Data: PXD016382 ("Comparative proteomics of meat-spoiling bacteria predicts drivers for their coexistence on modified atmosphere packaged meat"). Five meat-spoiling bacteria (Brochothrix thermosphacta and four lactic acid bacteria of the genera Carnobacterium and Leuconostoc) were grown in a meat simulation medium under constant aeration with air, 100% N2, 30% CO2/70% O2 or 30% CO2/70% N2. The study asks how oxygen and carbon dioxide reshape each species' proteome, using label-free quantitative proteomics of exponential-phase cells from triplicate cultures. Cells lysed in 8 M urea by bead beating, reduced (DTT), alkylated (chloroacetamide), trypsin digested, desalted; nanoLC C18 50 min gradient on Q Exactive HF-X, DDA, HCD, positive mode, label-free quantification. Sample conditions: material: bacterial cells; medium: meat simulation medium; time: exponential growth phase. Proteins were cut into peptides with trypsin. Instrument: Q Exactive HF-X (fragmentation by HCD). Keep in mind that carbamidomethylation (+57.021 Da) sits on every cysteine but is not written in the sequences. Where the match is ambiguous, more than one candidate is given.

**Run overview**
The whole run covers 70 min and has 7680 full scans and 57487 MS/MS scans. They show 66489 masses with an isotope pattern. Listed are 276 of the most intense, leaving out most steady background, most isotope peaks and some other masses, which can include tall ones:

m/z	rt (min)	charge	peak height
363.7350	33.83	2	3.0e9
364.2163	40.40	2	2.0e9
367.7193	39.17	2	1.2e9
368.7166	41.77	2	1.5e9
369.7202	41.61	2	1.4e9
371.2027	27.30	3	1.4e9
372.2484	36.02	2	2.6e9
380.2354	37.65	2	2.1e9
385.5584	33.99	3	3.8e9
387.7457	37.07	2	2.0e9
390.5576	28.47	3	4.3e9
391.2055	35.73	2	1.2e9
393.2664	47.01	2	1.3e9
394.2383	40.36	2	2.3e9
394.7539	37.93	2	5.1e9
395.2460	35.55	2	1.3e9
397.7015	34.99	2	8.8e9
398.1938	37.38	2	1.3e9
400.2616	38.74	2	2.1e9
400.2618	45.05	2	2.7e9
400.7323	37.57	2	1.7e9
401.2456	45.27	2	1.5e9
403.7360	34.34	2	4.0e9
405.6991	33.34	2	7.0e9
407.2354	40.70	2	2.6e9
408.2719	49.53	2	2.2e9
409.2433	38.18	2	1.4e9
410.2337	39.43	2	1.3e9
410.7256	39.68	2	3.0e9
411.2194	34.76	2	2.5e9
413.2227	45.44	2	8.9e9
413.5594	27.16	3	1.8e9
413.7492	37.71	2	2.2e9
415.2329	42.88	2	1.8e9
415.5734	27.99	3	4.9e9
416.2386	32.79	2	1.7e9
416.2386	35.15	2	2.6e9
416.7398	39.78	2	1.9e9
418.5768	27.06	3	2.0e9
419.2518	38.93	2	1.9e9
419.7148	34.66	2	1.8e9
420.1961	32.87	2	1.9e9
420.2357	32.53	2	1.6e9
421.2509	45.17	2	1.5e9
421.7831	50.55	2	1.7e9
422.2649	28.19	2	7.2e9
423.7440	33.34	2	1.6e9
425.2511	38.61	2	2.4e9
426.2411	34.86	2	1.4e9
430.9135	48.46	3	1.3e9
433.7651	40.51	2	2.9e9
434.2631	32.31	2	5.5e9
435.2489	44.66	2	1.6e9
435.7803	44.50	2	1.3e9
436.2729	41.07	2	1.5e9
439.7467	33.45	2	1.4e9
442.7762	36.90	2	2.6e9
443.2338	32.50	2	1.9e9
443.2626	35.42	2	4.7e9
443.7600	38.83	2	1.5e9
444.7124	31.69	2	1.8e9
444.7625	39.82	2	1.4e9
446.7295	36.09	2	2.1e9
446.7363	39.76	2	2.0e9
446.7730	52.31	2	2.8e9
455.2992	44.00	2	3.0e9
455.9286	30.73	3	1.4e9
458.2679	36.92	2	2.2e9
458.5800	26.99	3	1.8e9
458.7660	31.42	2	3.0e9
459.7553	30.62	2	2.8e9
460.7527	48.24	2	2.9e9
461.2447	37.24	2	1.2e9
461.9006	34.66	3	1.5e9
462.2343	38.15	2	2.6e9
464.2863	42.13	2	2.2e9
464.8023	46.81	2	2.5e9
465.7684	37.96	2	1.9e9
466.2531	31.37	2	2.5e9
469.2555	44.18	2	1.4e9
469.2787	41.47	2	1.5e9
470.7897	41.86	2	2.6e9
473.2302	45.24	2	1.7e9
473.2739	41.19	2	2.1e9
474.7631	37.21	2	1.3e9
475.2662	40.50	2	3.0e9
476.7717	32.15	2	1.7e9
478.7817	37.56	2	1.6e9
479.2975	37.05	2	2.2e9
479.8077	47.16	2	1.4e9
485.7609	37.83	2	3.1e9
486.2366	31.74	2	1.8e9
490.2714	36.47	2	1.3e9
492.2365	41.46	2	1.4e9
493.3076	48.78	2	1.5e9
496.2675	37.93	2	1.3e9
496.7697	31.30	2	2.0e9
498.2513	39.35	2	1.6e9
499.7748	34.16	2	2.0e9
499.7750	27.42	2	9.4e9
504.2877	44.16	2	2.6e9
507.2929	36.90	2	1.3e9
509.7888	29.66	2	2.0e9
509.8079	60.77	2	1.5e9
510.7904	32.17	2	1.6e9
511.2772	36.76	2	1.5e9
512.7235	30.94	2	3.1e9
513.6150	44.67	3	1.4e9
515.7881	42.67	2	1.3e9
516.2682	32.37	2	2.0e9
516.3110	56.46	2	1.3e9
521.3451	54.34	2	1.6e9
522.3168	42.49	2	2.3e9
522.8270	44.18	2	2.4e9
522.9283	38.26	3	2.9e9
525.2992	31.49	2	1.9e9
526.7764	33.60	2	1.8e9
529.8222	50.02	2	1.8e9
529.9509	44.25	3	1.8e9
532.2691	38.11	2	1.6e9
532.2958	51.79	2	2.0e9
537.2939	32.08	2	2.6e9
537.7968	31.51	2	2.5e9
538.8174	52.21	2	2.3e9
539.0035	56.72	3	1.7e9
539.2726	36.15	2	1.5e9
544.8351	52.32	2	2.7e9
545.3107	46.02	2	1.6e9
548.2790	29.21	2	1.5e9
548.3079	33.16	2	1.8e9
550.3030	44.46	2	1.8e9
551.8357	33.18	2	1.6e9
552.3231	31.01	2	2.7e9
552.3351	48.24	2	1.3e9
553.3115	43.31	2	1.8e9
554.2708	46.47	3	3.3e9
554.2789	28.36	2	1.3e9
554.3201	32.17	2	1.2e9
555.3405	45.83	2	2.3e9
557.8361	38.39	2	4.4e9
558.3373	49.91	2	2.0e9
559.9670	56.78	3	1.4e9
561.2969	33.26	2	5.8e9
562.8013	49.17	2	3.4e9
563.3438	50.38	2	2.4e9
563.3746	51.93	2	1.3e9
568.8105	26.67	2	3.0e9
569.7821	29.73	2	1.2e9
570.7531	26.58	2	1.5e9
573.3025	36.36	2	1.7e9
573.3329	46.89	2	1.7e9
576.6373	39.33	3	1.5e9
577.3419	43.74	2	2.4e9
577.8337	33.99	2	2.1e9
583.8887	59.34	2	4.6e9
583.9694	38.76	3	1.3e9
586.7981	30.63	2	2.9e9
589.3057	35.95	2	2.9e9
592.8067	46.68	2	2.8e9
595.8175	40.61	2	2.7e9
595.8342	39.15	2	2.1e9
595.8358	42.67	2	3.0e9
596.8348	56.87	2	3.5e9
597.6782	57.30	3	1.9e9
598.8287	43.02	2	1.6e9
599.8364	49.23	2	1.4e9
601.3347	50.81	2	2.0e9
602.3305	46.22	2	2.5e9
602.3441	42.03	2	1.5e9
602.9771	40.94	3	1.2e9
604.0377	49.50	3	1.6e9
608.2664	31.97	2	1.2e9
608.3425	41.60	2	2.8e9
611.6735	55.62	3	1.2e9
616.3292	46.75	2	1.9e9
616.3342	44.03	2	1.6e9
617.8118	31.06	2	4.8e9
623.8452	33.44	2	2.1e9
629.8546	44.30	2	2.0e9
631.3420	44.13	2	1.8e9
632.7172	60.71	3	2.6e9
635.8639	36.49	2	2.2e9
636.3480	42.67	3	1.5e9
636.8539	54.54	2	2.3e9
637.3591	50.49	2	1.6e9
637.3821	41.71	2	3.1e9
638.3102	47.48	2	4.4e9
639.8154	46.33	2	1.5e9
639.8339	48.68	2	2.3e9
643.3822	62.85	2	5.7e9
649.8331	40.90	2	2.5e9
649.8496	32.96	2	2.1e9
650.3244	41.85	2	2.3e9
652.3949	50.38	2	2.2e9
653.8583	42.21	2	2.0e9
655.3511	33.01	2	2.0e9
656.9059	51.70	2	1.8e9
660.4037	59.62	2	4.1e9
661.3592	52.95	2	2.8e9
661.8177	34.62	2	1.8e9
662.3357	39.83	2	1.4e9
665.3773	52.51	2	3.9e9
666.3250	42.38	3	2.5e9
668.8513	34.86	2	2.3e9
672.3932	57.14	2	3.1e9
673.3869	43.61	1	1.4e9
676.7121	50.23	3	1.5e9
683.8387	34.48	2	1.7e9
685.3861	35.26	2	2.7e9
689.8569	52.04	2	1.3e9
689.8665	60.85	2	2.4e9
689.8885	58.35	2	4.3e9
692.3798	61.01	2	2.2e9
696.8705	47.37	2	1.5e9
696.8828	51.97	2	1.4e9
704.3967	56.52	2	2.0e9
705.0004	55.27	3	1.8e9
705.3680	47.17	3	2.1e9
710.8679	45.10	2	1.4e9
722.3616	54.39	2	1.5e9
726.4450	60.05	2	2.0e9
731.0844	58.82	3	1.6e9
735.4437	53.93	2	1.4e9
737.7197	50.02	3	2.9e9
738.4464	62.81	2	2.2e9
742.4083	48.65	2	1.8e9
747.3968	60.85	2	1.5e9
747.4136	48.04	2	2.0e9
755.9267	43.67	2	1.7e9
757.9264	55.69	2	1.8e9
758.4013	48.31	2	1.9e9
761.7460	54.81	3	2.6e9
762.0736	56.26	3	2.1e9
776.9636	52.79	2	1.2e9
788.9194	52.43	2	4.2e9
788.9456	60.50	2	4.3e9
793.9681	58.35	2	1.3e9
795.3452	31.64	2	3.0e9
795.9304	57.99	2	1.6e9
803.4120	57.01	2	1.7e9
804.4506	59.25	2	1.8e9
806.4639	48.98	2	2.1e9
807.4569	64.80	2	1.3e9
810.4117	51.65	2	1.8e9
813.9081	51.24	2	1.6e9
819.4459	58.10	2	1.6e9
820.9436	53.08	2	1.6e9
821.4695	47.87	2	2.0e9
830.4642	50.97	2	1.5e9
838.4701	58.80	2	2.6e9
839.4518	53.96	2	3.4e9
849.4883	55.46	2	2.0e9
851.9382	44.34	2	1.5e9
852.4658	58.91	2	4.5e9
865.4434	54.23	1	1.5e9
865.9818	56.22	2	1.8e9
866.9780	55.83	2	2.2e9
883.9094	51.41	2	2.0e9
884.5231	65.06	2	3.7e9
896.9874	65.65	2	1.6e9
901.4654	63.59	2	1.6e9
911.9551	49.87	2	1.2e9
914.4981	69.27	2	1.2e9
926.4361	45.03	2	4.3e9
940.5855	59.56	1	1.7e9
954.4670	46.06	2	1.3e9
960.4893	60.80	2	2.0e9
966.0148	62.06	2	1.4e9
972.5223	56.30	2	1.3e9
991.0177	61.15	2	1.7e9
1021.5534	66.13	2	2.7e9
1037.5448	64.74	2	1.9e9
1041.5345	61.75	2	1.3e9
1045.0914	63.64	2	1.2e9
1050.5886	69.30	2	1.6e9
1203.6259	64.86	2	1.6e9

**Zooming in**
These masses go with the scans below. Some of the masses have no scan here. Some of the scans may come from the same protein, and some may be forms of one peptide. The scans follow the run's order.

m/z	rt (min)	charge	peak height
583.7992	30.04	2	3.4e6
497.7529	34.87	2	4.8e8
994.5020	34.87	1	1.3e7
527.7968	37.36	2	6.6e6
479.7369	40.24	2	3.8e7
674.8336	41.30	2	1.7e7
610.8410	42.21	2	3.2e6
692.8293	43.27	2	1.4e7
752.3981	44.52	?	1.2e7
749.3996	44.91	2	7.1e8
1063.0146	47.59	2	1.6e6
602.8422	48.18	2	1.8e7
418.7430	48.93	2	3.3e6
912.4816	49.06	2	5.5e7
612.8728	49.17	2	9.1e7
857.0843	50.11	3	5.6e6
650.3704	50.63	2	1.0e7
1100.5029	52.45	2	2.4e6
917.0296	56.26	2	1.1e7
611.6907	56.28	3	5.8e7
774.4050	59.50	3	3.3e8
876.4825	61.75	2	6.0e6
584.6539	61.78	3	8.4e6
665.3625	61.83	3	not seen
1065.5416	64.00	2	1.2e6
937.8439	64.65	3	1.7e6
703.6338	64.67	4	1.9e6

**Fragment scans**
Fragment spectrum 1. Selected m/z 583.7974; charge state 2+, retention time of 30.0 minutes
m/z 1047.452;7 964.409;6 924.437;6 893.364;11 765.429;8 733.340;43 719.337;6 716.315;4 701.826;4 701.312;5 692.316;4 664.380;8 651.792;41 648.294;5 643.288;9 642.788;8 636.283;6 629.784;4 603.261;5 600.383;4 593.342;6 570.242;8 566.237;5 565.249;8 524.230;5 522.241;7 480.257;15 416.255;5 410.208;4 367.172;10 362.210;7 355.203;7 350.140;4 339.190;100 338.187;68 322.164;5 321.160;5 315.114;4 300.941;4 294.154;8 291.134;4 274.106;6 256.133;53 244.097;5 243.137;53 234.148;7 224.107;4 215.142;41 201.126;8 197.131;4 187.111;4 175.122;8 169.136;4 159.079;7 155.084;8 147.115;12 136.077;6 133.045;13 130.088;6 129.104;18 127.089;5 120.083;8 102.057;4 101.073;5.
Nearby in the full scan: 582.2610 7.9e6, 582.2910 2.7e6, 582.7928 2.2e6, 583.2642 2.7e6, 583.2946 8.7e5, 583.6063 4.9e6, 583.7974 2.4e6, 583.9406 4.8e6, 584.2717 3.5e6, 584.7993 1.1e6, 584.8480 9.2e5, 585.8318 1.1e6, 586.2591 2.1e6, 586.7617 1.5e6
Putative peptide: TGDQTAISVM(ox)K (90%)
Source protein: Aminotransferase (aspB, A0A1D2K806)
Annotated peaks:
ion	m/z
y1 +K	147.115
y2 +M(ox)	294.154
y4 +SV	480.257
y5 +I	593.342
y6 +A	664.380
y7 +T	765.429
b2 +TG	159.079
b3 +D	274.106
y1-H2O	129.104
y1-NH3	130.088
y4-CH4SO	416.255
y6-CH4SO	600.383
imm(Q)	101.073

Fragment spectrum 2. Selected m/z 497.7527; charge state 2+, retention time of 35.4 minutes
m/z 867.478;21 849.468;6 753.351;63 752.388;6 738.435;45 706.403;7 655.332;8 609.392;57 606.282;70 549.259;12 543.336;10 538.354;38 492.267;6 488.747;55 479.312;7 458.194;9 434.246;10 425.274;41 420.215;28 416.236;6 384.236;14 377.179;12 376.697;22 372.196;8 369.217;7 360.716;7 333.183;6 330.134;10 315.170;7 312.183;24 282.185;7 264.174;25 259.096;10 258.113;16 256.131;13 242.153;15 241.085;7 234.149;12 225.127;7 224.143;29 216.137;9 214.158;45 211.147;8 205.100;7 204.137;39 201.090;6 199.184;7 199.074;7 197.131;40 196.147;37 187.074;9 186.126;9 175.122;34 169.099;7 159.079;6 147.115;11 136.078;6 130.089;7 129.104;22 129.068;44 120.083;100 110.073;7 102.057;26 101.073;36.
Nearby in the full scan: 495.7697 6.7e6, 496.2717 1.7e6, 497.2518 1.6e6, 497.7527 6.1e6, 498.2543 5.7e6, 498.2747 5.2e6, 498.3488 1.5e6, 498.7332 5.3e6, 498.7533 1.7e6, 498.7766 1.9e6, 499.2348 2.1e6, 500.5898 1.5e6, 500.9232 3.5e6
Putative peptide: QLFGESEGK (99%)
Source protein: Glucose-6-phosphate isomerase (pgi, A0A1D2LA04)
Annotated peaks:
ion	m/z
y1 +K	147.115
y2 +G	204.137
y3 +E	333.183
y4 +S	420.215
y5 +E	549.259
y6 +G	606.282
y7 +F	753.351
y7^2	377.179
b2 +QL	242.153
y1-H2O	129.104
y1-NH3	130.089
y2-H2O	186.126
y3-H2O	315.170
b2-H2O	224.143
b2-NH3	225.127
b3-NH3	372.196
a1	101.073
a2	214.158
prec-H2O^2	488.747
internal GE-CO	159.079
internal GE	187.074
internal FG	205.100
imm(E)	102.057
imm(F)	120.083

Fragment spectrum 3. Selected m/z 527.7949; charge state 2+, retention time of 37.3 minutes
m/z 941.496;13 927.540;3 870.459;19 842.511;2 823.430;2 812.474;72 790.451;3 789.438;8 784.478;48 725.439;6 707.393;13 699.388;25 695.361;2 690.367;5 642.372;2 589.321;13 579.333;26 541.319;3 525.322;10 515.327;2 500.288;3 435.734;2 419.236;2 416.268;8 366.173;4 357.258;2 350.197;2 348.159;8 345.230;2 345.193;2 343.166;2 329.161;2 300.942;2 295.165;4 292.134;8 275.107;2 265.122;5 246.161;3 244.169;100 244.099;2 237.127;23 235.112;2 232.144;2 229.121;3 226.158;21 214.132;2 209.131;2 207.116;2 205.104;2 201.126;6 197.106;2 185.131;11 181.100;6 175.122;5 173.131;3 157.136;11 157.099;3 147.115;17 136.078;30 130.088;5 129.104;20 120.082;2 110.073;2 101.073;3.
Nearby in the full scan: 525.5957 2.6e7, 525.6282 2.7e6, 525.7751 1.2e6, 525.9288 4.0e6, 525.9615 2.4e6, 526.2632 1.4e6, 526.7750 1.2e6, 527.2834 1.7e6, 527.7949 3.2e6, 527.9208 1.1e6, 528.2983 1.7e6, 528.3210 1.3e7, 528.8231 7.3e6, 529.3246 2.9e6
Putative peptide: IAYQYAVAR (99%)
Source protein: Glucose-6-phosphate isomerase (pgi, A0A1D2LA04)
Annotated peaks:
ion	m/z
y1 +R	175.122
y2 +A	246.161
y3 +V	345.230
y4 +A	416.268
y5 +Y	579.333
y6 +Q	707.393
y7 +Y	870.459
y7^2	435.734
y8 +A	941.496
b2 +IA	185.131
y6-NH3	690.367
a2	157.136
imm(Q)	101.073
imm(Y)	136.078

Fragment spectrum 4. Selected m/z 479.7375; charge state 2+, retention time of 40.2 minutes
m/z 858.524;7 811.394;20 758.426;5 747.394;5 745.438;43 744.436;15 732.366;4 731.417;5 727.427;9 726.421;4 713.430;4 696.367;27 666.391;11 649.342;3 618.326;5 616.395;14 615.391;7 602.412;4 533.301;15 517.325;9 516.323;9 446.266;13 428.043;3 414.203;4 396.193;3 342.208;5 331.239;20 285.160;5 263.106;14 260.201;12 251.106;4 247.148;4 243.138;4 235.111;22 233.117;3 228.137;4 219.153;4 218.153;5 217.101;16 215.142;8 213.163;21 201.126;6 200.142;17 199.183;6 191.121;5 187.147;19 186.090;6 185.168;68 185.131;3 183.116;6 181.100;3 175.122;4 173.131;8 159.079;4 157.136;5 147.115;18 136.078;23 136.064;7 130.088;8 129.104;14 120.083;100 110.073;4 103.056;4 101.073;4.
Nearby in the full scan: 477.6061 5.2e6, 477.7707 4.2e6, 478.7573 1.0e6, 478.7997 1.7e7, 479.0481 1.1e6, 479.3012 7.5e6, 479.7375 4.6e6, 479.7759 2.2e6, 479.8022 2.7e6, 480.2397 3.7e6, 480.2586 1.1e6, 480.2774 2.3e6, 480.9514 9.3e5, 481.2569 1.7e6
Putative peptide: FDYSN(deam)ALK (99%)
Source protein: Glucose-6-phosphate isomerase (pgi, A0A1D2LA04)
Annotated peaks:
ion	m/z
y1 +K	147.115
y2 +L	260.201
y3 +A	331.239
y4 +N(deam)	446.266
y5 +S	533.301
y6 +Y	696.367
y7 +D	811.394
b2 +FD	263.106
y1-H2O	129.104
y1-NH3	130.088
a2	235.111
imm(F)	120.083
imm(Y)	136.078

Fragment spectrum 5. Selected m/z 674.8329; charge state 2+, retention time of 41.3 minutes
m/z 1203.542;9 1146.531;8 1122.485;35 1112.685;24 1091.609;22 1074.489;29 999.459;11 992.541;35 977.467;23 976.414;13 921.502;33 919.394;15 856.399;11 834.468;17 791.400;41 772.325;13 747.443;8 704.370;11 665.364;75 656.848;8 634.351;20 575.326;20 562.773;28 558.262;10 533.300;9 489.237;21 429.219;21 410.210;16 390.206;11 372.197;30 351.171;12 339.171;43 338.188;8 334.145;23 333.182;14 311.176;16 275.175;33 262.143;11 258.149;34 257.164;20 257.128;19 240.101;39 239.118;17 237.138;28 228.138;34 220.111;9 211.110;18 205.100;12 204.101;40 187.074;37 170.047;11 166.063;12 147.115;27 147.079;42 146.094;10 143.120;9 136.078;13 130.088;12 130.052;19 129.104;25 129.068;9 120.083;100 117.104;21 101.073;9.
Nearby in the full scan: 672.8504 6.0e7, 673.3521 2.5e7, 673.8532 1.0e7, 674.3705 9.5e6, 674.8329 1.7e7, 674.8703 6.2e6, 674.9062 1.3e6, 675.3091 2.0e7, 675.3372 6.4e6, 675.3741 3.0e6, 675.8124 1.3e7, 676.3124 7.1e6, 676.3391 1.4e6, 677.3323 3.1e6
Putative peptide: (pyro)-QLFGESEGKDQK (99%)
Source protein: Glucose-6-phosphate isomerase (pgi, A0A1D2LA04)
Annotated peaks:
ion	m/z
y1 +K	147.115
y2 +Q	275.175
y3 +D	390.206
y5 +GK	575.326
y6 +E	704.370
y7 +S	791.400
y9 +GE	977.467
y9^2	489.237
y10^2 +F	562.773
b3 +(pyro)-QLF	372.197
b4 +G	429.219
b5 +E	558.262
b10	1074.489
y1-H2O	129.104
y1-NH3	130.088
y2-H2O	257.164
y2-NH3	258.149
internal FGE	334.145
imm(Q)	101.073
imm(F)	120.083
Likely interfering peptide: QQVASSITSIADK, 2+, precursor 674.37. Ions: b2 257.128, y2 262.143, y3 333.182, y5 533.300, y6 634.351, y8 834.468, y9 921.502, y10 992.541, y11 1091.609

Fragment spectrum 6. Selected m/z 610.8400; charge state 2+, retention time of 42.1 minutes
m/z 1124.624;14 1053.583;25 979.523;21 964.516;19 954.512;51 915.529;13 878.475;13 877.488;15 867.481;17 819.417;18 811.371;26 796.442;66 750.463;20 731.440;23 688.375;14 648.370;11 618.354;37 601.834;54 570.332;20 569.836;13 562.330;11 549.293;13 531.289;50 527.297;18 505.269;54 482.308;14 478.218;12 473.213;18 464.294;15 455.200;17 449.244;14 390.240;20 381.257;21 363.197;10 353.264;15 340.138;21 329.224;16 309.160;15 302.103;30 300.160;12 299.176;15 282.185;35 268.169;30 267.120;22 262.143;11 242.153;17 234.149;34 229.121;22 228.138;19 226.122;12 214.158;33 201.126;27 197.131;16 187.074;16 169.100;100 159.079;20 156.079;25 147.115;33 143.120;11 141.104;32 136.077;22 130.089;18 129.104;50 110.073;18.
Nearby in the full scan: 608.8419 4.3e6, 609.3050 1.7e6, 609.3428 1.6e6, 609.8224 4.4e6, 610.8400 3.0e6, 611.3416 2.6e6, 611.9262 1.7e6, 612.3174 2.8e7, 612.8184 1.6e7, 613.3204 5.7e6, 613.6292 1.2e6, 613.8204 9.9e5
Putative peptide: QLTM(ox)IIN(deam)GVSK (99%)
Source protein: Aminotransferase (aspB, A0A1D2K806)
Annotated peaks:
ion	m/z
y1 +K	147.115
y2 +S	234.149
y4 +GV	390.240
y5 +N(deam)	505.269
y6 +I	618.354
y7 +I	731.440
y8 +M(ox)	878.475
y9 +T	979.523
b2 +QL	242.153
y1-H2O	129.104
y1-NH3	130.089
y9-CH4SO	915.529
b4-NH3	473.213
a2	214.158
prec-H2O^2	601.834

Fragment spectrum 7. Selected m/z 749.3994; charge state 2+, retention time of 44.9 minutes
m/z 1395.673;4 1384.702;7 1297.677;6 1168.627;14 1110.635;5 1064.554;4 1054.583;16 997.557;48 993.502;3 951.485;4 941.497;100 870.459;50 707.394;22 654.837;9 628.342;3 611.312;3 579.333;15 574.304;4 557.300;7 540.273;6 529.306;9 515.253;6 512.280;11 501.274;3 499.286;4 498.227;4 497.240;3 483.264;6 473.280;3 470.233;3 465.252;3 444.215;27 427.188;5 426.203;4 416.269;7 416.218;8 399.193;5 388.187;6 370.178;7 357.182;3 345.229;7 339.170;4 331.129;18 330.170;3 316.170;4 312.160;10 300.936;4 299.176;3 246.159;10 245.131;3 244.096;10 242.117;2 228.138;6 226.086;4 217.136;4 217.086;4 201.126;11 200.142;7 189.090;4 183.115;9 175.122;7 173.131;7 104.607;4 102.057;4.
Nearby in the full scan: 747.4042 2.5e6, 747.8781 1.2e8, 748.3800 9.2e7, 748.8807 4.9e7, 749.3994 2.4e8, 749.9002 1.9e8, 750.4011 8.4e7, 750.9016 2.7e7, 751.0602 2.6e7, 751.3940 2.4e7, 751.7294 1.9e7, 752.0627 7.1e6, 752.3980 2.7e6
Relative to scan 3, this peptide measures about 443.21 Da heavier. Recurring here: scan 3's y1, y2, y3, y4, y5, y6, y7 and y8. Moved by the same mass: that scan's b2 to 628.342 (b6 here).
Putative peptide: ISENIAYQYAVAR (99%)
Source protein: Glucose-6-phosphate isomerase (pgi, A0A1D2LA04)
Annotated peaks:
ion	m/z
y1 +R	175.122
y2 +A	246.159
y3 +V	345.229
y4 +A	416.269
y5 +Y	579.333
y6 +Q	707.394
y7 +Y	870.459
y8 +A	941.497
y9 +I	1054.583
y10 +N	1168.627
y11 +E	1297.677
y12 +S	1384.702
b2 +IS	201.126
b3 +E	330.170
b4 +N	444.215
b5 +I	557.300
b6 +A	628.342
b2-H2O	183.115
b3-H2O	312.160
b4-H2O	426.203
b4-NH3	427.188
b5-NH3	540.273
b6-NH3	611.312
a2	173.131
a4	416.218
a5	529.306
internal SE-CO	189.090
internal NI-CO	200.142
internal SE	217.086
internal EN-H2O	226.086
internal NI	228.138
internal EN	244.096
internal NIA	299.176
internal SEN	331.129
internal ENI-H2O	339.170
internal ENI	357.182
imm(E)	102.057

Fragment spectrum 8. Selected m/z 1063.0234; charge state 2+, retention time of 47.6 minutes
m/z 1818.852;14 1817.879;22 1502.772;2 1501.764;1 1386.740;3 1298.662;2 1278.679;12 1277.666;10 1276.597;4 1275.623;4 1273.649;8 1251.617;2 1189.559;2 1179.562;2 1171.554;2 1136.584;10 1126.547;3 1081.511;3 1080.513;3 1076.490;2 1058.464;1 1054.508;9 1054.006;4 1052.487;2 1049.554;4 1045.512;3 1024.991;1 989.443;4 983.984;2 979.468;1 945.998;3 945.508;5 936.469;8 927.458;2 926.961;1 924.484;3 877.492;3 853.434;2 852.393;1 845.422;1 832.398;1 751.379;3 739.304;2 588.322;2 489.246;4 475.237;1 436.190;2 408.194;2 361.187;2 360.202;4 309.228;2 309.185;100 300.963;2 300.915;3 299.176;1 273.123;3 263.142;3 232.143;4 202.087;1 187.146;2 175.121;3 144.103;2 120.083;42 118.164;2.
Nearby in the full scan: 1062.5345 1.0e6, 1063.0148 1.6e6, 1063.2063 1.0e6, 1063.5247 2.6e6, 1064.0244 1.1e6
Putative peptide: SANYSTDLHSLGQYVQEGR (99%)
Source protein: Glucose-6-phosphate isomerase (pgi, A0A1D2LA04)
Annotated peaks:
ion	m/z
y1 +R	175.121
y2 +G	232.143
y3 +E	361.187
y4 +Q	489.246
y5 +V	588.322
y6 +Y	751.379
y8 +GQ	936.469
y9 +L	1049.554
y10 +S	1136.584
y11 +H	1273.649
y12 +L	1386.740
y13 +D	1501.764
y15^2 +ST	845.422
y16^2 +Y	926.961
y17^2 +N	983.984
b3 +SAN	273.123
b4 +Y	436.190
b7 +STD	739.304
b8 +L	852.393
b9 +H	989.443
b10 +S	1076.490
b11 +L	1189.559
b10-H2O	1058.464
b11-H2O	1171.554
a4	408.194
prec-H2O^2	1054.006
prec-NH3^2	1054.508
internal LGQ	299.176
y16^2 iso1	927.458
y13 iso1	1502.772

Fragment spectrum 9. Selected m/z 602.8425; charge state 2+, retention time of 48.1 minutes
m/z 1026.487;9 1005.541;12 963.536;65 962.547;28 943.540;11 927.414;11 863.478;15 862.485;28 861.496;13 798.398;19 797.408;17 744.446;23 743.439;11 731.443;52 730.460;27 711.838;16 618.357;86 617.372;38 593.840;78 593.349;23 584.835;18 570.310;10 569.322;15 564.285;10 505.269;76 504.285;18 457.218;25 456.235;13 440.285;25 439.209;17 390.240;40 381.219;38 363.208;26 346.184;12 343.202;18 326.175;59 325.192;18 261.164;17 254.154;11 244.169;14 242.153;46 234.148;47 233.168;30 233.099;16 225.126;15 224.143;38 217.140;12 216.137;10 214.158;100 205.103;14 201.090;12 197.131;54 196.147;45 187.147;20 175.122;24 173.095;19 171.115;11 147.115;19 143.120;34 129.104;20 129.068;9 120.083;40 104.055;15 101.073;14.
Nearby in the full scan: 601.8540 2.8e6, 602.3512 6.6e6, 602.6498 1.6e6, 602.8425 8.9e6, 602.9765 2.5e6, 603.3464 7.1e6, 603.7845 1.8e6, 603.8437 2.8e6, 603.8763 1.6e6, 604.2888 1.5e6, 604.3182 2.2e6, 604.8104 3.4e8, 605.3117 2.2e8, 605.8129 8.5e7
Relative to scan 6, this peptide measures about 16.00 Da lighter. Recurring here: that scan's b2, y1, y2, y4, y5, y6 and y7. Shifted by that mass: that scan's y8 to 862.485, y9 to 963.536.
Putative peptide: QLTMIIN(deam)GVSK (99%)
Source protein: Aminotransferase (aspB, A0A1D2K806)
Annotated peaks:
ion	m/z
y1 +K	147.115
y2 +S	234.148
y4 +GV	390.240
y5 +N(deam)	505.269
y6 +I	618.357
y7 +I	731.443
y8 +M	862.485
y9 +T	963.536
b2 +QL	242.153
b3 +T	343.202
y1-H2O	129.104
y2-H2O	216.137
b2-H2O	224.143
b2-NH3	225.126
b3-H2O	325.192
b3-NH3	326.175
b4-H2O	456.235
b4-NH3	457.218
b5-H2O	569.322
a1	101.073
a2	214.158
prec-H2O^2	593.840
internal TM-CO	205.103
internal TM	233.099
internal LTM	346.184
imm(M)	104.055

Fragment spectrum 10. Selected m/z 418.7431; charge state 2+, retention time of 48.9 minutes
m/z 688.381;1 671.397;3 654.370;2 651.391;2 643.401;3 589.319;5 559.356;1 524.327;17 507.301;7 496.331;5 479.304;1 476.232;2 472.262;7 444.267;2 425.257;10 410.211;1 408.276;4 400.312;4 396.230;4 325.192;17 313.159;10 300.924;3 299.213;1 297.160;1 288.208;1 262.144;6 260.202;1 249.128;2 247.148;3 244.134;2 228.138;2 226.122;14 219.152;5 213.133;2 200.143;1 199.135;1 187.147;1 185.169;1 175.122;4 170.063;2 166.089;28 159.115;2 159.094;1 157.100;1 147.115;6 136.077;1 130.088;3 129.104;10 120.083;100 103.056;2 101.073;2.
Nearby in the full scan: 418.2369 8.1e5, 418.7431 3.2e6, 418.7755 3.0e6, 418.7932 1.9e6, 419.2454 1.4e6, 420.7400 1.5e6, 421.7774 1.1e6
Putative peptide: KAPQVFF (80%) / another sequence or form (20%)
Source protein: Glucose-6-phosphate isomerase (pgi, A0A1D2LA04), if the peptide is right
Annotated peaks:
ion	m/z
y1 +F	166.089
y2 +F	313.159
b2 +KA	200.143
b4 +PQ	425.257
b4^2	213.133
b5 +V	524.327
b6 +F	671.397
b5-NH3	507.301
b6-NH3	654.370
a5	496.331
a6	643.401
internal VF-CO	219.152
internal PQ	226.122
internal QV	228.138
internal VF	247.148
internal APQ	297.160
internal PQV	325.192
internal APQV	396.230
internal PQVF	472.262
imm(Q)	101.073
imm(F)	120.083

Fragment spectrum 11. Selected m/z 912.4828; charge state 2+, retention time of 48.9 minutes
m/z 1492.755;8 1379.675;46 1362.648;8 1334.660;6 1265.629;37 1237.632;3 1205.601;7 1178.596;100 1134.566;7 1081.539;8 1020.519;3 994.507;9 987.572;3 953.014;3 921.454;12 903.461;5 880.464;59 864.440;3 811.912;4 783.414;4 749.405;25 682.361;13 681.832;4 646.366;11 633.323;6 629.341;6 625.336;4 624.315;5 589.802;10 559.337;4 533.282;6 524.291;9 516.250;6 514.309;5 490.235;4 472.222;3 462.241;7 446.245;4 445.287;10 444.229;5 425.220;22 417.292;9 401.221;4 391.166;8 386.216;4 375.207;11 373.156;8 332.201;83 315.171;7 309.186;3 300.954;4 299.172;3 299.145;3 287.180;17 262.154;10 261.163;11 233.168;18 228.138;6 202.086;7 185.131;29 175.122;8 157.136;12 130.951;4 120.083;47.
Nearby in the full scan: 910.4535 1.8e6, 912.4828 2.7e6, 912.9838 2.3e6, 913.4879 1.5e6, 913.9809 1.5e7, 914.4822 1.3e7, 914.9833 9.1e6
Putative peptide: ALFINSPSNPTGTVYSR (99%)
Source protein: Aminotransferase (aspB, A0A1D2K806)
Annotated peaks:
ion	m/z
y1 +R	175.122
y2 +S	262.154
y3 +Y	425.220
y4 +V	524.291
y5 +T	625.336
y6 +G	682.361
y7 +T	783.414
y8 +P	880.464
y9 +N	994.507
y10 +S	1081.539
y11 +P	1178.596
y11^2	589.802
y12 +S	1265.629
y12^2	633.323
y13 +N	1379.675
y14 +I	1492.755
b2 +AL	185.131
b3 +F	332.201
b4 +I	445.287
b5 +N	559.337
b6 +S	646.366
y12-H2O^2	624.315
y13-NH3	1362.648
y13-NH3^2	681.832
y15-NH3^2	811.912
b6-NH3	629.341
a2	157.136
a4	417.292
internal NS	202.086
internal IN	228.138
internal LF-CO	233.168
internal LF	261.163
internal INS	315.171
internal FIN	375.207
internal FINS	462.241
imm(F)	120.083

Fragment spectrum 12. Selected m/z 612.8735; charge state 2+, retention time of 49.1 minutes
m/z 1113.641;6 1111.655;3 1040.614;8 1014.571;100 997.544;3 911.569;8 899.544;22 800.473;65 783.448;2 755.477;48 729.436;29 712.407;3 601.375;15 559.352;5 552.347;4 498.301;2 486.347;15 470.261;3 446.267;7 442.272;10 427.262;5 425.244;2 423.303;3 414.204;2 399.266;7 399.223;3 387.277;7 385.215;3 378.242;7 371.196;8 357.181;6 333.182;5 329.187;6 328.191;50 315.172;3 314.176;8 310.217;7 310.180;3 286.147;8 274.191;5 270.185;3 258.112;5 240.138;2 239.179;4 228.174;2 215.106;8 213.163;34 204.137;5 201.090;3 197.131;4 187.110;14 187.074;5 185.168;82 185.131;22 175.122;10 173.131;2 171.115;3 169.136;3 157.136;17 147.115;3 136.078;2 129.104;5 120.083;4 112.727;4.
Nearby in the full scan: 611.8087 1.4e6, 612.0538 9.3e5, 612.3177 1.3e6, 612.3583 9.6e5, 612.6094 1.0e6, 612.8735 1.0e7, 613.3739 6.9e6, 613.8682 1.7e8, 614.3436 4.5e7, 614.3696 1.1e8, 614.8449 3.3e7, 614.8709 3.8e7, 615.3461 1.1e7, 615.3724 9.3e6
Putative peptide: LAEGVPVIIEGK (99%)
Source protein: Aminotransferase (aspB, A0A1D2K806)
Annotated peaks:
ion	m/z
y1 +K	147.115
y2 +G	204.137
y3 +E	333.182
y4 +I	446.267
y5 +I	559.352
y7 +PV	755.477
y7^2	378.242
y9 +GV	911.569
y10 +E	1040.614
y11 +A	1111.655
b2 +LA	185.131
b3 +E	314.176
b4 +G	371.196
y1-H2O	129.104
y2-NH3	187.110
y3-H2O	315.172
a2	157.136
internal AEG	258.112
internal PVI	310.217
internal AEGV	357.181
internal PVII	423.303
internal PVIIE	552.347
Likely interfering peptide: LVDVAQDVIVR, 2+, precursor 613.87. Ions: y1 175.122, b2 213.163, y2 274.191, b3 328.191, y3 387.277, b4 427.262, y4 486.347, b5 498.301, y5 601.375, y6 729.436, y7 800.473, y8 899.544, y9 1014.571, y10 1113.641

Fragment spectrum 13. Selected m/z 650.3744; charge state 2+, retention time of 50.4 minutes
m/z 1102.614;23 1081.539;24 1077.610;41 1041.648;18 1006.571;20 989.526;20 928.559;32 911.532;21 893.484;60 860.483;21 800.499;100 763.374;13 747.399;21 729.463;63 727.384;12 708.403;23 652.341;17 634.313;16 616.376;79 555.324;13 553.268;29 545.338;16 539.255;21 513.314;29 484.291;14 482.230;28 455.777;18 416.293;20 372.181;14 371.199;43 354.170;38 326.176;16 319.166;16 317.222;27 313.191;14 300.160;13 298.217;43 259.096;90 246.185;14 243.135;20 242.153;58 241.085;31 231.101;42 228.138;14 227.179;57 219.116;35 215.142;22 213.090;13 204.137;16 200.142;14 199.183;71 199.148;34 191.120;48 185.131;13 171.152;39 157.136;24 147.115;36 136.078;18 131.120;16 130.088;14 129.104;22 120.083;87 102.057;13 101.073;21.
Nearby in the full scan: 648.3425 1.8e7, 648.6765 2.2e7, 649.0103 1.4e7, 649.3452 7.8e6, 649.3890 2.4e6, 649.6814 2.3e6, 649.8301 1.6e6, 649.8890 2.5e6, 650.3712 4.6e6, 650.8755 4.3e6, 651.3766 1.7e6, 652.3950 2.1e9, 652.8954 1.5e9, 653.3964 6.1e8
Putative peptide: EELQAIAEVAVK (99%)
Source protein: Aminotransferase (aspB, A0A1D2K806)
Annotated peaks:
ion	m/z
y1 +K	147.115
y2 +V	246.185
y3 +A	317.222
y4 +V	416.293
y5 +E	545.338
y6 +A	616.376
y7 +I	729.463
y8 +A	800.499
y9 +Q	928.559
y10 +L	1041.648
b2 +EE	259.096
b3 +L	372.181
y1-H2O	129.104
y1-NH3	130.088
y9-NH3	911.532
y9-H2O^2	455.777
b2-H2O	241.085
b3-H2O	354.170
b4-H2O	482.230
b5-H2O	553.268
a1	102.057
a2	231.101
internal AEV	300.160
internal LQA	313.191
internal ELQ	371.199
imm(Q)	101.073

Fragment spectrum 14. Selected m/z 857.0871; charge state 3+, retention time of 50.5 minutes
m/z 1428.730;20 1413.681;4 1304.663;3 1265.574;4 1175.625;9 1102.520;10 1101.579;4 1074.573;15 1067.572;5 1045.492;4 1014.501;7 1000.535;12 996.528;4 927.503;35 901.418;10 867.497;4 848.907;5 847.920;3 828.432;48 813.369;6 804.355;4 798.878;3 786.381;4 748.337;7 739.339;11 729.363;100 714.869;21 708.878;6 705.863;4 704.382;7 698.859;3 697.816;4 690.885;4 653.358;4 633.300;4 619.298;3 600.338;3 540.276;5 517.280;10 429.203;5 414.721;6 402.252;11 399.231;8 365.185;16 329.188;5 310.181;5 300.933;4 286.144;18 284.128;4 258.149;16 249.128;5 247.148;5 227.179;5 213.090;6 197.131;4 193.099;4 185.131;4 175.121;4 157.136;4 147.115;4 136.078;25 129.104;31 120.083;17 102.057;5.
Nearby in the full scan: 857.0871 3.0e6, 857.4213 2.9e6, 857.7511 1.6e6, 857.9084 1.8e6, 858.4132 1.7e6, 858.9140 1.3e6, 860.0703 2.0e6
Putative peptide: GALKTESDNEGYETFVVPDDIGGR (99%)
Source protein: Glucose-6-phosphate isomerase (pgi, A0A1D2LA04)
Annotated peaks:
ion	m/z
y1 +R	175.121
y4 +IGG	402.252
y5 +D	517.280
y7 +PD	729.363
y7^2	365.185
y8 +V	828.432
y8^2	414.721
y9 +V	927.503
y10 +F	1074.573
y11 +T	1175.625
y12 +E	1304.663
b6	600.338
b10	1045.492
b11 +G	1102.520
b12 +Y	1265.574
b12^2	633.300
b13^2 +E	697.816
b14^2 +T	748.337
b14-H2O^2	739.339
b15-NH3^2	813.369
internal AL-CO	157.136
internal AL	185.131
internal VP	197.131
internal PD	213.090
internal FV	247.148
internal TF	249.128
internal DIG	286.144
imm(E)	102.057
imm(F)	120.083
imm(Y)	136.078

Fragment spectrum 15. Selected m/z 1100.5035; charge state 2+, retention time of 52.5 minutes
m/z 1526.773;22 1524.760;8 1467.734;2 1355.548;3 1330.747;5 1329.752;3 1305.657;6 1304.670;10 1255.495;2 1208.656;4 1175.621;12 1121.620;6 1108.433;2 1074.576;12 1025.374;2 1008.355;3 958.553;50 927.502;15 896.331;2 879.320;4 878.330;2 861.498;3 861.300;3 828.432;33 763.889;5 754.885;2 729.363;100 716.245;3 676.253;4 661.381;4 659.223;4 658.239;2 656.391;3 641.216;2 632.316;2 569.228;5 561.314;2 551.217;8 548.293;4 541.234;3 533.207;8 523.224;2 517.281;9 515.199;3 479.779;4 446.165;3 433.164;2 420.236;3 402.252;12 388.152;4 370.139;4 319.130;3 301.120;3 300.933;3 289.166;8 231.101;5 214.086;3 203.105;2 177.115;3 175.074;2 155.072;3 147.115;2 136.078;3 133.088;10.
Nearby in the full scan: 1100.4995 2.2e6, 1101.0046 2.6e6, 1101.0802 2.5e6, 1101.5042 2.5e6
Relative to scan 14, the neutral mass is about 369.25 Da lighter. Shared peaks include scan 14's y4, y5, y7, y8, y9, y10, y11 and y12. Shifted by that mass: scan 14's b10 to 676.253 (b6 here).
Putative peptide: TESDNEGYETFVVPDDIGGR (99%)
Source protein: Glucose-6-phosphate isomerase (pgi, A0A1D2LA04)
Annotated peaks:
ion	m/z
y3 +GGR	289.166
y4 +I	402.252
y5 +D	517.281
y7 +PD	729.363
y8 +V	828.432
y9 +V	927.502
y10 +F	1074.576
y11 +T	1175.621
y12 +E	1304.670
y13 +Y	1467.734
y14 +G	1524.760
b2 +TE	231.101
b4 +SD	433.164
b6 +NE	676.253
b6-H2O	658.239
b6-NH3	659.223
b7-NH3	716.245
b8-H2O	878.330
b8-NH3	879.320
b9-NH3	1008.355
b11-H2O	1255.495
b12-NH3	1355.548
a2	203.105
internal NEG	301.120
internal YETF	541.234
imm(Y)	136.078

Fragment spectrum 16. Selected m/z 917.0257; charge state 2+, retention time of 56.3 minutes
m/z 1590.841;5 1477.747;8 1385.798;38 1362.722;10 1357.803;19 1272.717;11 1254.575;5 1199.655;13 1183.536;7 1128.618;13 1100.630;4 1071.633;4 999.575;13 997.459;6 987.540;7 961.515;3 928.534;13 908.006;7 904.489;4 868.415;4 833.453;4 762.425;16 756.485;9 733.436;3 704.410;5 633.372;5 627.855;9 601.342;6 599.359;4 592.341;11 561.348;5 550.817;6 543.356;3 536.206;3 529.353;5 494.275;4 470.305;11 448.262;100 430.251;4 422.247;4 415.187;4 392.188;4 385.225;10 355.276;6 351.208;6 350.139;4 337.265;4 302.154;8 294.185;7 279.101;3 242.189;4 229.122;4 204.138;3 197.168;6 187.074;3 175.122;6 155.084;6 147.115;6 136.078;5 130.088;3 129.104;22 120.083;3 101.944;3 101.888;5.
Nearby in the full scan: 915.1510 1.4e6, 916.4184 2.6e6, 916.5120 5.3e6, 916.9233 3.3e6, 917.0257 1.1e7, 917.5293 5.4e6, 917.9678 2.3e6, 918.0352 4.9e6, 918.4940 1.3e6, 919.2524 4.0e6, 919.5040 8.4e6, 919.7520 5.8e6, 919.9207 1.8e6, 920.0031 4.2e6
Putative peptide: RLDTIYPQITAIPGFK (90%)
Source protein: Aminotransferase (aspB, A0A1D2K806)
Annotated peaks:
ion	m/z
y1 +K	147.115
y2 +F	294.185
y3 +G	351.208
y4 +P	448.262
y5 +I	561.348
y7 +TA	733.436
y10 +PQI	1071.633
b3 +RLD	385.225
b5 +TI	599.359
b6 +Y	762.425
b8 +PQ	987.540
b8^2	494.275
b9 +I	1100.630
b9^2	550.817
b10^2 +T	601.342
b11 +A	1272.717
b12 +I	1385.798
y1-H2O	129.104
y1-NH3	130.088
y4-H2O	430.251
b10-H2O^2	592.341
b11-H2O^2	627.855
a12	1357.803
internal PG	155.084
internal LD	229.122
internal PGF	302.154
imm(F)	120.083
imm(Y)	136.078
Likely interfering peptide: KLLDYAEAGDNIGALLR, 2+, precursor 916.51. Ions: y1 175.122, b2 242.189, b3 355.276, b4 470.305, y5 529.353, b5 633.372, b6 704.410, y7 756.485, b7 833.453, b8 904.489, y9 928.534, b9 961.515, y10 999.575, y11 1128.618, y12 1199.655, y13 1362.722, y14 1477.747, y15 1590.841

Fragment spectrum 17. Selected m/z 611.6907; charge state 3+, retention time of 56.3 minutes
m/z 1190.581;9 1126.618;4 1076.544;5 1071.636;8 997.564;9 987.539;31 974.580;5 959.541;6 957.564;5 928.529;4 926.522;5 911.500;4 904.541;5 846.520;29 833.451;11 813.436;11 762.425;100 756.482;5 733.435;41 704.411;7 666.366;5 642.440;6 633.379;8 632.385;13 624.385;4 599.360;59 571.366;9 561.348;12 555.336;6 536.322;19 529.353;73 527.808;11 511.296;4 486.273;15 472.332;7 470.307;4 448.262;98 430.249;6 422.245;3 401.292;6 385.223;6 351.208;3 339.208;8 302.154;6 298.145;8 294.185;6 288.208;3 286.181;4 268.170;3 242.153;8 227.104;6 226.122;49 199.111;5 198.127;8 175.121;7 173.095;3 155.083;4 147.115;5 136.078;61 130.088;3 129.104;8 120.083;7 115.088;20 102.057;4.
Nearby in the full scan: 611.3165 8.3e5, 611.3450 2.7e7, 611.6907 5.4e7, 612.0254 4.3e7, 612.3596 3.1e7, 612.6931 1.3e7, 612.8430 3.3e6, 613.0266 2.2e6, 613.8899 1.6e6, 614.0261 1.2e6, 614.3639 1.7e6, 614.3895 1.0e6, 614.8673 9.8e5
Same neutral mass as scan 16, at another charge and at about the same time. Recurring here: scan 16's b8, y1, y2, y3, y4, y5, y7 and y10.
Putative peptide: RLDTIYPQITAIPGFK (99%)
Source protein: Aminotransferase (aspB, A0A1D2K806)
Annotated peaks:
ion	m/z
y1 +K	147.115
y2 +F	294.185
y3 +G	351.208
y4 +P	448.262
y5 +I	561.348
y6 +A	632.385
y7 +T	733.435
y8 +I	846.520
y9 +Q	974.580
y10 +P	1071.636
y10^2	536.322
b3 +RLD	385.223
b4 +T	486.273
b5 +I	599.360
b6 +Y	762.425
b8 +PQ	987.539
y1-H2O	129.104
y1-NH3	130.088
y4-H2O	430.249
y10-NH3^2	527.808
a5	571.366
a8	959.541
internal PG	155.083
internal TA	173.095
internal PQ-CO	198.127
internal PQ	226.122
internal QI	242.153
internal IPG	268.170
internal ITA	286.181
internal PGF	302.154
internal PQI	339.208
internal PQITA	511.296
internal PQITAI	624.385
imm(F)	120.083
imm(Y)	136.078
Likely interfering peptide: KLLDYAEAGDNIGALLR, 3+, precursor 611.34. Ions: y1 175.121, y2 288.208, y3 401.292, b4 470.307, y4 472.332, y5 529.353, y6 642.440, b6 704.411, y7 756.482, b7 833.451, y9 928.529, b10 1076.544, b11 1190.581

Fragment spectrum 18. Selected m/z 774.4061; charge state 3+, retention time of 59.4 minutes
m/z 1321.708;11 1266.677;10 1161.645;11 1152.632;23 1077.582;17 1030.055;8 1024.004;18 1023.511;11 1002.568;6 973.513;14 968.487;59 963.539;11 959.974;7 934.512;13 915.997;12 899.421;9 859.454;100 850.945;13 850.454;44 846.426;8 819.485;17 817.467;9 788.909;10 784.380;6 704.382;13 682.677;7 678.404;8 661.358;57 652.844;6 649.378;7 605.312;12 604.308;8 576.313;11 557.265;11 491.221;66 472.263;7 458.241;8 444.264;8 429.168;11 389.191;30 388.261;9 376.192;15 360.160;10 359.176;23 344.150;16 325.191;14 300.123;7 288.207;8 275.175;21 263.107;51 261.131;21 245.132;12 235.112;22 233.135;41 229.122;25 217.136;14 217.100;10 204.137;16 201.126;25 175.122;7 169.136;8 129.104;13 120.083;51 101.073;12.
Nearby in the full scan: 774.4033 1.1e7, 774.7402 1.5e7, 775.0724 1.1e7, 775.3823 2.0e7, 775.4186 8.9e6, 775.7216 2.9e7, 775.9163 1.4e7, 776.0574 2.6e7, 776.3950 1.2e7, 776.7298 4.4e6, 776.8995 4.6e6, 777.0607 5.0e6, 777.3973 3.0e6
Putative peptide: FDIDIPSDEKNLDGLNFLAGK (99%)
Source protein: Glucose-6-phosphate isomerase (pgi, A0A1D2LA04)
Annotated peaks:
ion	m/z
y2 +GK	204.137
y3 +A	275.175
y4 +L	388.261
y6 +NF	649.378
y6^2	325.191
y8 +GL	819.485
y9 +D	934.512
y11 +NL	1161.645
y16^2	859.454
y17^2 +I	915.997
y18^2 +D	973.513
y19^2 +I	1030.055
b2 +FD	263.107
b3 +I	376.192
b4 +D	491.221
b5 +I	604.308
y1-H2O	129.104
y16-H2O^2	850.454
y16-NH3^2	850.945
a2	235.112
a5	576.313
internal DI-CO	201.126
internal DI	229.122
internal PSD	300.123
internal DID	344.150
internal PSDE	429.168
internal PSDEK	557.265
imm(F)	120.083
Likely interfering peptide: M(ox)IQPFDFYNPTHIVFGPER, 3+, precursor 775.39. Ions: y1 175.122, b2 261.131, b3 389.191, y4 458.241, y5 605.312, y6 704.382, y7 817.467, y10 1152.632, y11 1266.677

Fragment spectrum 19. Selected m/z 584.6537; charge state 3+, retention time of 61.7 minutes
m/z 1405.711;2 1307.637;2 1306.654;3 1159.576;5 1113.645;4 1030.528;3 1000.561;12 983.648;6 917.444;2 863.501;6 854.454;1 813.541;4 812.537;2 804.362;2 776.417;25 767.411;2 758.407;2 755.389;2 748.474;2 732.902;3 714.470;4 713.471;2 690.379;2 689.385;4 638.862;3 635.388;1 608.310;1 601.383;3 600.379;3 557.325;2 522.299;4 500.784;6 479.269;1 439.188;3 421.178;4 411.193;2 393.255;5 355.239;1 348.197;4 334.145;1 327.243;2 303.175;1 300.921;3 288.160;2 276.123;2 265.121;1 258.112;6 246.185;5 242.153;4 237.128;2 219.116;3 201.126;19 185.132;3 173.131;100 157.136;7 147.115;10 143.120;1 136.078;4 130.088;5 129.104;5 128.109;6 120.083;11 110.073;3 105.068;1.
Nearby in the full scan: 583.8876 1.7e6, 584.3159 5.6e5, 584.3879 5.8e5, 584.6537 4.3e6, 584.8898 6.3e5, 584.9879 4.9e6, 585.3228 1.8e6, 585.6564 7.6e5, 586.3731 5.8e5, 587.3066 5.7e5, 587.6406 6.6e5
Putative peptide: SISSTYLHDLIEFVK (99%)
Source protein: Glucose-6-phosphate isomerase (pgi, A0A1D2LA04)
Annotated peaks:
ion	m/z
y1 +K	147.115
y2 +V	246.185
y3 +F	393.255
y4 +E	522.299
y5 +I	635.388
y6 +L	748.474
y7 +D	863.501
y8 +H	1000.561
y8^2	500.784
y9 +L	1113.645
y9^2	557.325
y10^2 +Y	638.862
y11^2 +T	689.385
y12^2 +S	732.902
y13^2 +S	776.417
b2 +SI	201.126
b3 +S	288.160
y1-H2O	129.104
y1-NH3	130.088
y13-H2O^2	767.411
a2	173.131
internal TY-CO	237.128
internal SST-H2O	258.112
internal TY	265.121
internal SST	276.123
internal SSTY	439.188
internal LHDL	479.269
imm(H)	110.073
imm(F)	120.083
imm(Y)	136.078

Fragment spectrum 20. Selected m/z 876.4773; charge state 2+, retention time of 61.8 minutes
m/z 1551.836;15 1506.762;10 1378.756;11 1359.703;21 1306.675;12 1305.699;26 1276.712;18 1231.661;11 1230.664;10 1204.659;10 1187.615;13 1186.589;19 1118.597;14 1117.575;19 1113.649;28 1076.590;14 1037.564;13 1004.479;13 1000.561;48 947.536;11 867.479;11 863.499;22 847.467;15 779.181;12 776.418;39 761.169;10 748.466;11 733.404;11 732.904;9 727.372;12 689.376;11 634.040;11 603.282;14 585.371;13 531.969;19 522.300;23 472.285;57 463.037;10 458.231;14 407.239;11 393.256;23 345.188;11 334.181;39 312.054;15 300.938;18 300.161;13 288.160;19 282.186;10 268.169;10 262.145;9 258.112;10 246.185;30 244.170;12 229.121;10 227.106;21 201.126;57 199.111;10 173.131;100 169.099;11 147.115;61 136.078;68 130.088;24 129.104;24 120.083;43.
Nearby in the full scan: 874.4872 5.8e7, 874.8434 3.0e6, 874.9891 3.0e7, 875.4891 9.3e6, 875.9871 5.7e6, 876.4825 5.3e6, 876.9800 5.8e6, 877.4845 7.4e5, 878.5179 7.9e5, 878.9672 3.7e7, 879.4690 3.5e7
Same neutral mass as scan 19, at another charge and at about the same time. Shared peaks include scan 19's y3, y4, y6, y7, y8, y9, y12^2 and y13^2.
Putative peptide: SISSTYLHDLIEFVK (99%)
Source protein: Glucose-6-phosphate isomerase (pgi, A0A1D2LA04)
Annotated peaks:
ion	m/z
y1 +K	147.115
y2 +V	246.185
y3 +F	393.256
y4 +E	522.300
y6 +LI	748.466
y7 +D	863.499
y8 +H	1000.561
y9 +L	1113.649
y10 +Y	1276.712
y12^2 +ST	732.904
y13 +S	1551.836
y13^2	776.418
b2 +SI	201.126
b3 +S	288.160
b9	1004.479
b10 +L	1117.575
b11 +I	1230.664
b12 +E	1359.703
b13 +F	1506.762
y1-H2O	129.104
y1-NH3	130.088
b5-H2O	458.231
a2	173.131
prec-H2O^2	867.479
internal DL	229.121
imm(F)	120.083
imm(Y)	136.078
y12^2 iso1	733.404
b11 iso1	1231.661

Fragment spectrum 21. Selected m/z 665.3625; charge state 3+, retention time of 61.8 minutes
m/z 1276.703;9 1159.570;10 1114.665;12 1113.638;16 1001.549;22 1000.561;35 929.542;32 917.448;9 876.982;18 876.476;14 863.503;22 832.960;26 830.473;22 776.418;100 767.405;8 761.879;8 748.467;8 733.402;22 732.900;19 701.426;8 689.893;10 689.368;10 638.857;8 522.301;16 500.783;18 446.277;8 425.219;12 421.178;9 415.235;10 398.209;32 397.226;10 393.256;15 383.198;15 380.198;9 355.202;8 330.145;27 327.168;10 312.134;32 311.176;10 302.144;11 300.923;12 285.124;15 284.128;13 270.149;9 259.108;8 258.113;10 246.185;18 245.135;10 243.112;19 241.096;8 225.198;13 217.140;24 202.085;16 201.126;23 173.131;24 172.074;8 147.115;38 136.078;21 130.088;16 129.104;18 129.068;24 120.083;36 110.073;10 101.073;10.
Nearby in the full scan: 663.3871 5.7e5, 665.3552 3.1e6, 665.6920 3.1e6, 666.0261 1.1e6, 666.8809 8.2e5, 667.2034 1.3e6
Against scan 20, the neutral mass is about 242.13 Da heavier. The peaks in common include scan 20's y4, y6, y7, y8, y9, y10, y12^2 and y13^2.
Putative peptide: AGNSISSTYLHDLIEFVK (90%)
Source protein: Glucose-6-phosphate isomerase (pgi, A0A1D2LA04)
Annotated peaks:
ion	m/z
y1 +K	147.115
y2 +V	246.185
y3 +F	393.256
y4 +E	522.301
y6 +LI	748.467
y7 +D	863.503
y8 +H	1000.561
y8^2	500.783
y9 +L	1113.638
y10 +Y	1276.703
y10^2	638.857
y12^2 +ST	732.900
y13^2 +S	776.418
y14^2 +I	832.960
y15^2 +S	876.476
b2 +AG	129.068
b3 +N	243.112
b4 +S	330.145
y1-H2O	129.104
y1-NH3	130.088
y13-H2O^2	767.405
b4-H2O	312.134
b5-H2O	425.219
a2	101.073
internal GN	172.074
internal SI-CO	173.131
internal SI	201.126
internal NS	202.085
internal GNS-H2O	241.096
internal GNS	259.108
imm(H)	110.073
imm(F)	120.083
imm(Y)	136.078
y12^2 iso1	733.402
y15^2 iso1	876.982

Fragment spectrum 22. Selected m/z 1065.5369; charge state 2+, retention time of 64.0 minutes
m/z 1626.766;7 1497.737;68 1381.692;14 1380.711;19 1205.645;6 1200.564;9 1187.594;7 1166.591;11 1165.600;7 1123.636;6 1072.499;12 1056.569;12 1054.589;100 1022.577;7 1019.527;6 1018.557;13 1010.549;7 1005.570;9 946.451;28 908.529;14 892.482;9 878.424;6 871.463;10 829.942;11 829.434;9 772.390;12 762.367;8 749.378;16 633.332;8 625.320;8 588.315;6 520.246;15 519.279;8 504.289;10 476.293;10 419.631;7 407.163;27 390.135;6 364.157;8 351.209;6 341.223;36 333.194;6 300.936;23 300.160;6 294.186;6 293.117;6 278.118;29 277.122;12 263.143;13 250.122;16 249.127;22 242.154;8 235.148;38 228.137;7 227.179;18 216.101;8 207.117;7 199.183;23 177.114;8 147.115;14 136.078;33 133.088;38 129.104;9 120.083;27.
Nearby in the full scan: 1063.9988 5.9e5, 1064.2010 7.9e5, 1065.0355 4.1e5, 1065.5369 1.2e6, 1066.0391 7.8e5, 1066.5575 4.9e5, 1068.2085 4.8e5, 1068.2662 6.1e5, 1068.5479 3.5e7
Putative peptide: LINYEPSLQYFNEWWK (99%)
Source protein: Glucose-6-phosphate isomerase (pgi, A0A1D2LA04)
Annotated peaks:
ion	m/z
y1 +K	147.115
y2 +W	333.194
y3 +W	519.279
y5 +NE	762.367
y7 +YF	1072.499
y8 +Q	1200.564
y11 +PSL	1497.737
y11^2	749.378
b2 +LI	227.179
b3 +N	341.223
b4 +Y	504.289
b5 +E	633.332
y1-H2O	129.104
a2	199.183
a4	476.293
internal NYE	407.163
internal INYE	520.246
imm(F)	120.083
imm(Y)	136.078

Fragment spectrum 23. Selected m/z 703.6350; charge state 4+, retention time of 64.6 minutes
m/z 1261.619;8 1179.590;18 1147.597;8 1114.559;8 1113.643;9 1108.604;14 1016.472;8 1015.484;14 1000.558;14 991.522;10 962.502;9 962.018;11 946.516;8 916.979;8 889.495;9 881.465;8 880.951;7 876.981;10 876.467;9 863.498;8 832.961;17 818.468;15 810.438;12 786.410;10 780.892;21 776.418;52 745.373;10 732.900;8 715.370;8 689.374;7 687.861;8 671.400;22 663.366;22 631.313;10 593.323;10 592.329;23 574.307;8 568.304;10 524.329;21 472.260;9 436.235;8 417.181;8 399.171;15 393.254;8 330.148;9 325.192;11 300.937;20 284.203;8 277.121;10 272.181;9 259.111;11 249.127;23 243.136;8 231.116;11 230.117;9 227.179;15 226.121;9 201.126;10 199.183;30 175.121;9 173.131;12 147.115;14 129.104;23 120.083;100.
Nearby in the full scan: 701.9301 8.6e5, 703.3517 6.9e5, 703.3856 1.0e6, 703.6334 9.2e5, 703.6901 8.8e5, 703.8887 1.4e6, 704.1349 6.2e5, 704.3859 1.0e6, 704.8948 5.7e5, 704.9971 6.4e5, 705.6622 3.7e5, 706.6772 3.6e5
Against scan 21, the neutral mass is about 817.45 Da heavier. Shared peaks include that scan's y3, y7, y8, y9, y12^2, y13^2, y14^2 and y15^2. Moved by the same mass: scan 21's b2 to 946.516 (b9 here), b4 to 1147.597 (b11 here).
Putative peptide: KAPQVFFAGNSISSTYLHDLIEFVK (99%)
Source protein: Glucose-6-phosphate isomerase (pgi, A0A1D2LA04)
Annotated peaks:
ion	m/z
y1 +K	147.115
y3 +FV	393.254
y7	863.498
y8 +H	1000.558
y9 +L	1113.643
y11^2 +TY	689.374
y12^2 +S	732.900
y13^2 +S	776.418
y14^2 +I	832.961
y15^2 +S	876.467
y17^2 +GN	962.018
b5	524.329
b6 +F	671.400
b7 +F	818.468
b8 +A	889.495
b9 +G	946.516
b11 +NS	1147.597
b11^2	574.307
y1-H2O	129.104
internal PQV	325.192
internal AGNS	330.148
internal PQVF	472.260
imm(F)	120.083

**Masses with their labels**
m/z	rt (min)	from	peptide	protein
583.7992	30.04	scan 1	TGDQTAISVM(ox)K	aspB
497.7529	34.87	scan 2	QLFGESEGK	pgi
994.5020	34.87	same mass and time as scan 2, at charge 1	QLFGESEGK	pgi
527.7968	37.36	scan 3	IAYQYAVAR	pgi
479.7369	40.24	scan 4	FDYSN(deam)ALK	pgi
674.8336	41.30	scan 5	(pyro)-QLFGESEGKDQK	pgi
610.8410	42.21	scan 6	QLTM(ox)IIN(deam)GVSK	aspB
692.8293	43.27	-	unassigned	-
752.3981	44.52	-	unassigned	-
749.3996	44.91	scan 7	ISENIAYQYAVAR	pgi
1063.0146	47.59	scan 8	SANYSTDLHSLGQYVQEGR	pgi
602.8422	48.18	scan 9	QLTMIIN(deam)GVSK	aspB
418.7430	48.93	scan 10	KAPQVFF (uncertain)	pgi, if the peptide is right
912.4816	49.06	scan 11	ALFINSPSNPTGTVYSR	aspB
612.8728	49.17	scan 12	LAEGVPVIIEGK	aspB
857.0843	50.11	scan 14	GALKTESDNEGYETFVVPDDIGGR	pgi
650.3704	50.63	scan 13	EELQAIAEVAVK	aspB
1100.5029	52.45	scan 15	TESDNEGYETFVVPDDIGGR	pgi
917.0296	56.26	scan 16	RLDTIYPQITAIPGFK	aspB
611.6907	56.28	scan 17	RLDTIYPQITAIPGFK	aspB
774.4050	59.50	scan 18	FDIDIPSDEKNLDGLNFLAGK	pgi
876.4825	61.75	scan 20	SISSTYLHDLIEFVK	pgi
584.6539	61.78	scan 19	SISSTYLHDLIEFVK	pgi
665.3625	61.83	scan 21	AGNSISSTYLHDLIEFVK	pgi
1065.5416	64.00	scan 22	LINYEPSLQYFNEWWK	pgi
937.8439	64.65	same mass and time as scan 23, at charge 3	KAPQVFFAGNSISSTYLHDLIEFVK	pgi
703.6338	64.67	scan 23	KAPQVFFAGNSISSTYLHDLIEFVK	pgi

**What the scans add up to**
- Scans 1, 6, 9, 11, 12, 13, 16 and 17: 6 peptides of Aminotransferase (aspB, A0A1D2K806). These scans cover residues 135-146, 168-196, 229-239, 285-295 and 301-316 of its 396 residues.
- Scans 2, 3, 4, 5, 7, 8, 14, 15, 18, 19, 20, 21, 22 and 23: 13 peptides of Glucose-6-phosphate isomerase (pgi, A0A1D2LA04). These scans cover residues 6-13, 109-133, 184-207, 245-257, 270-297, 303-321 and 336-356 of its 450 residues. Scan 10 may belong here too.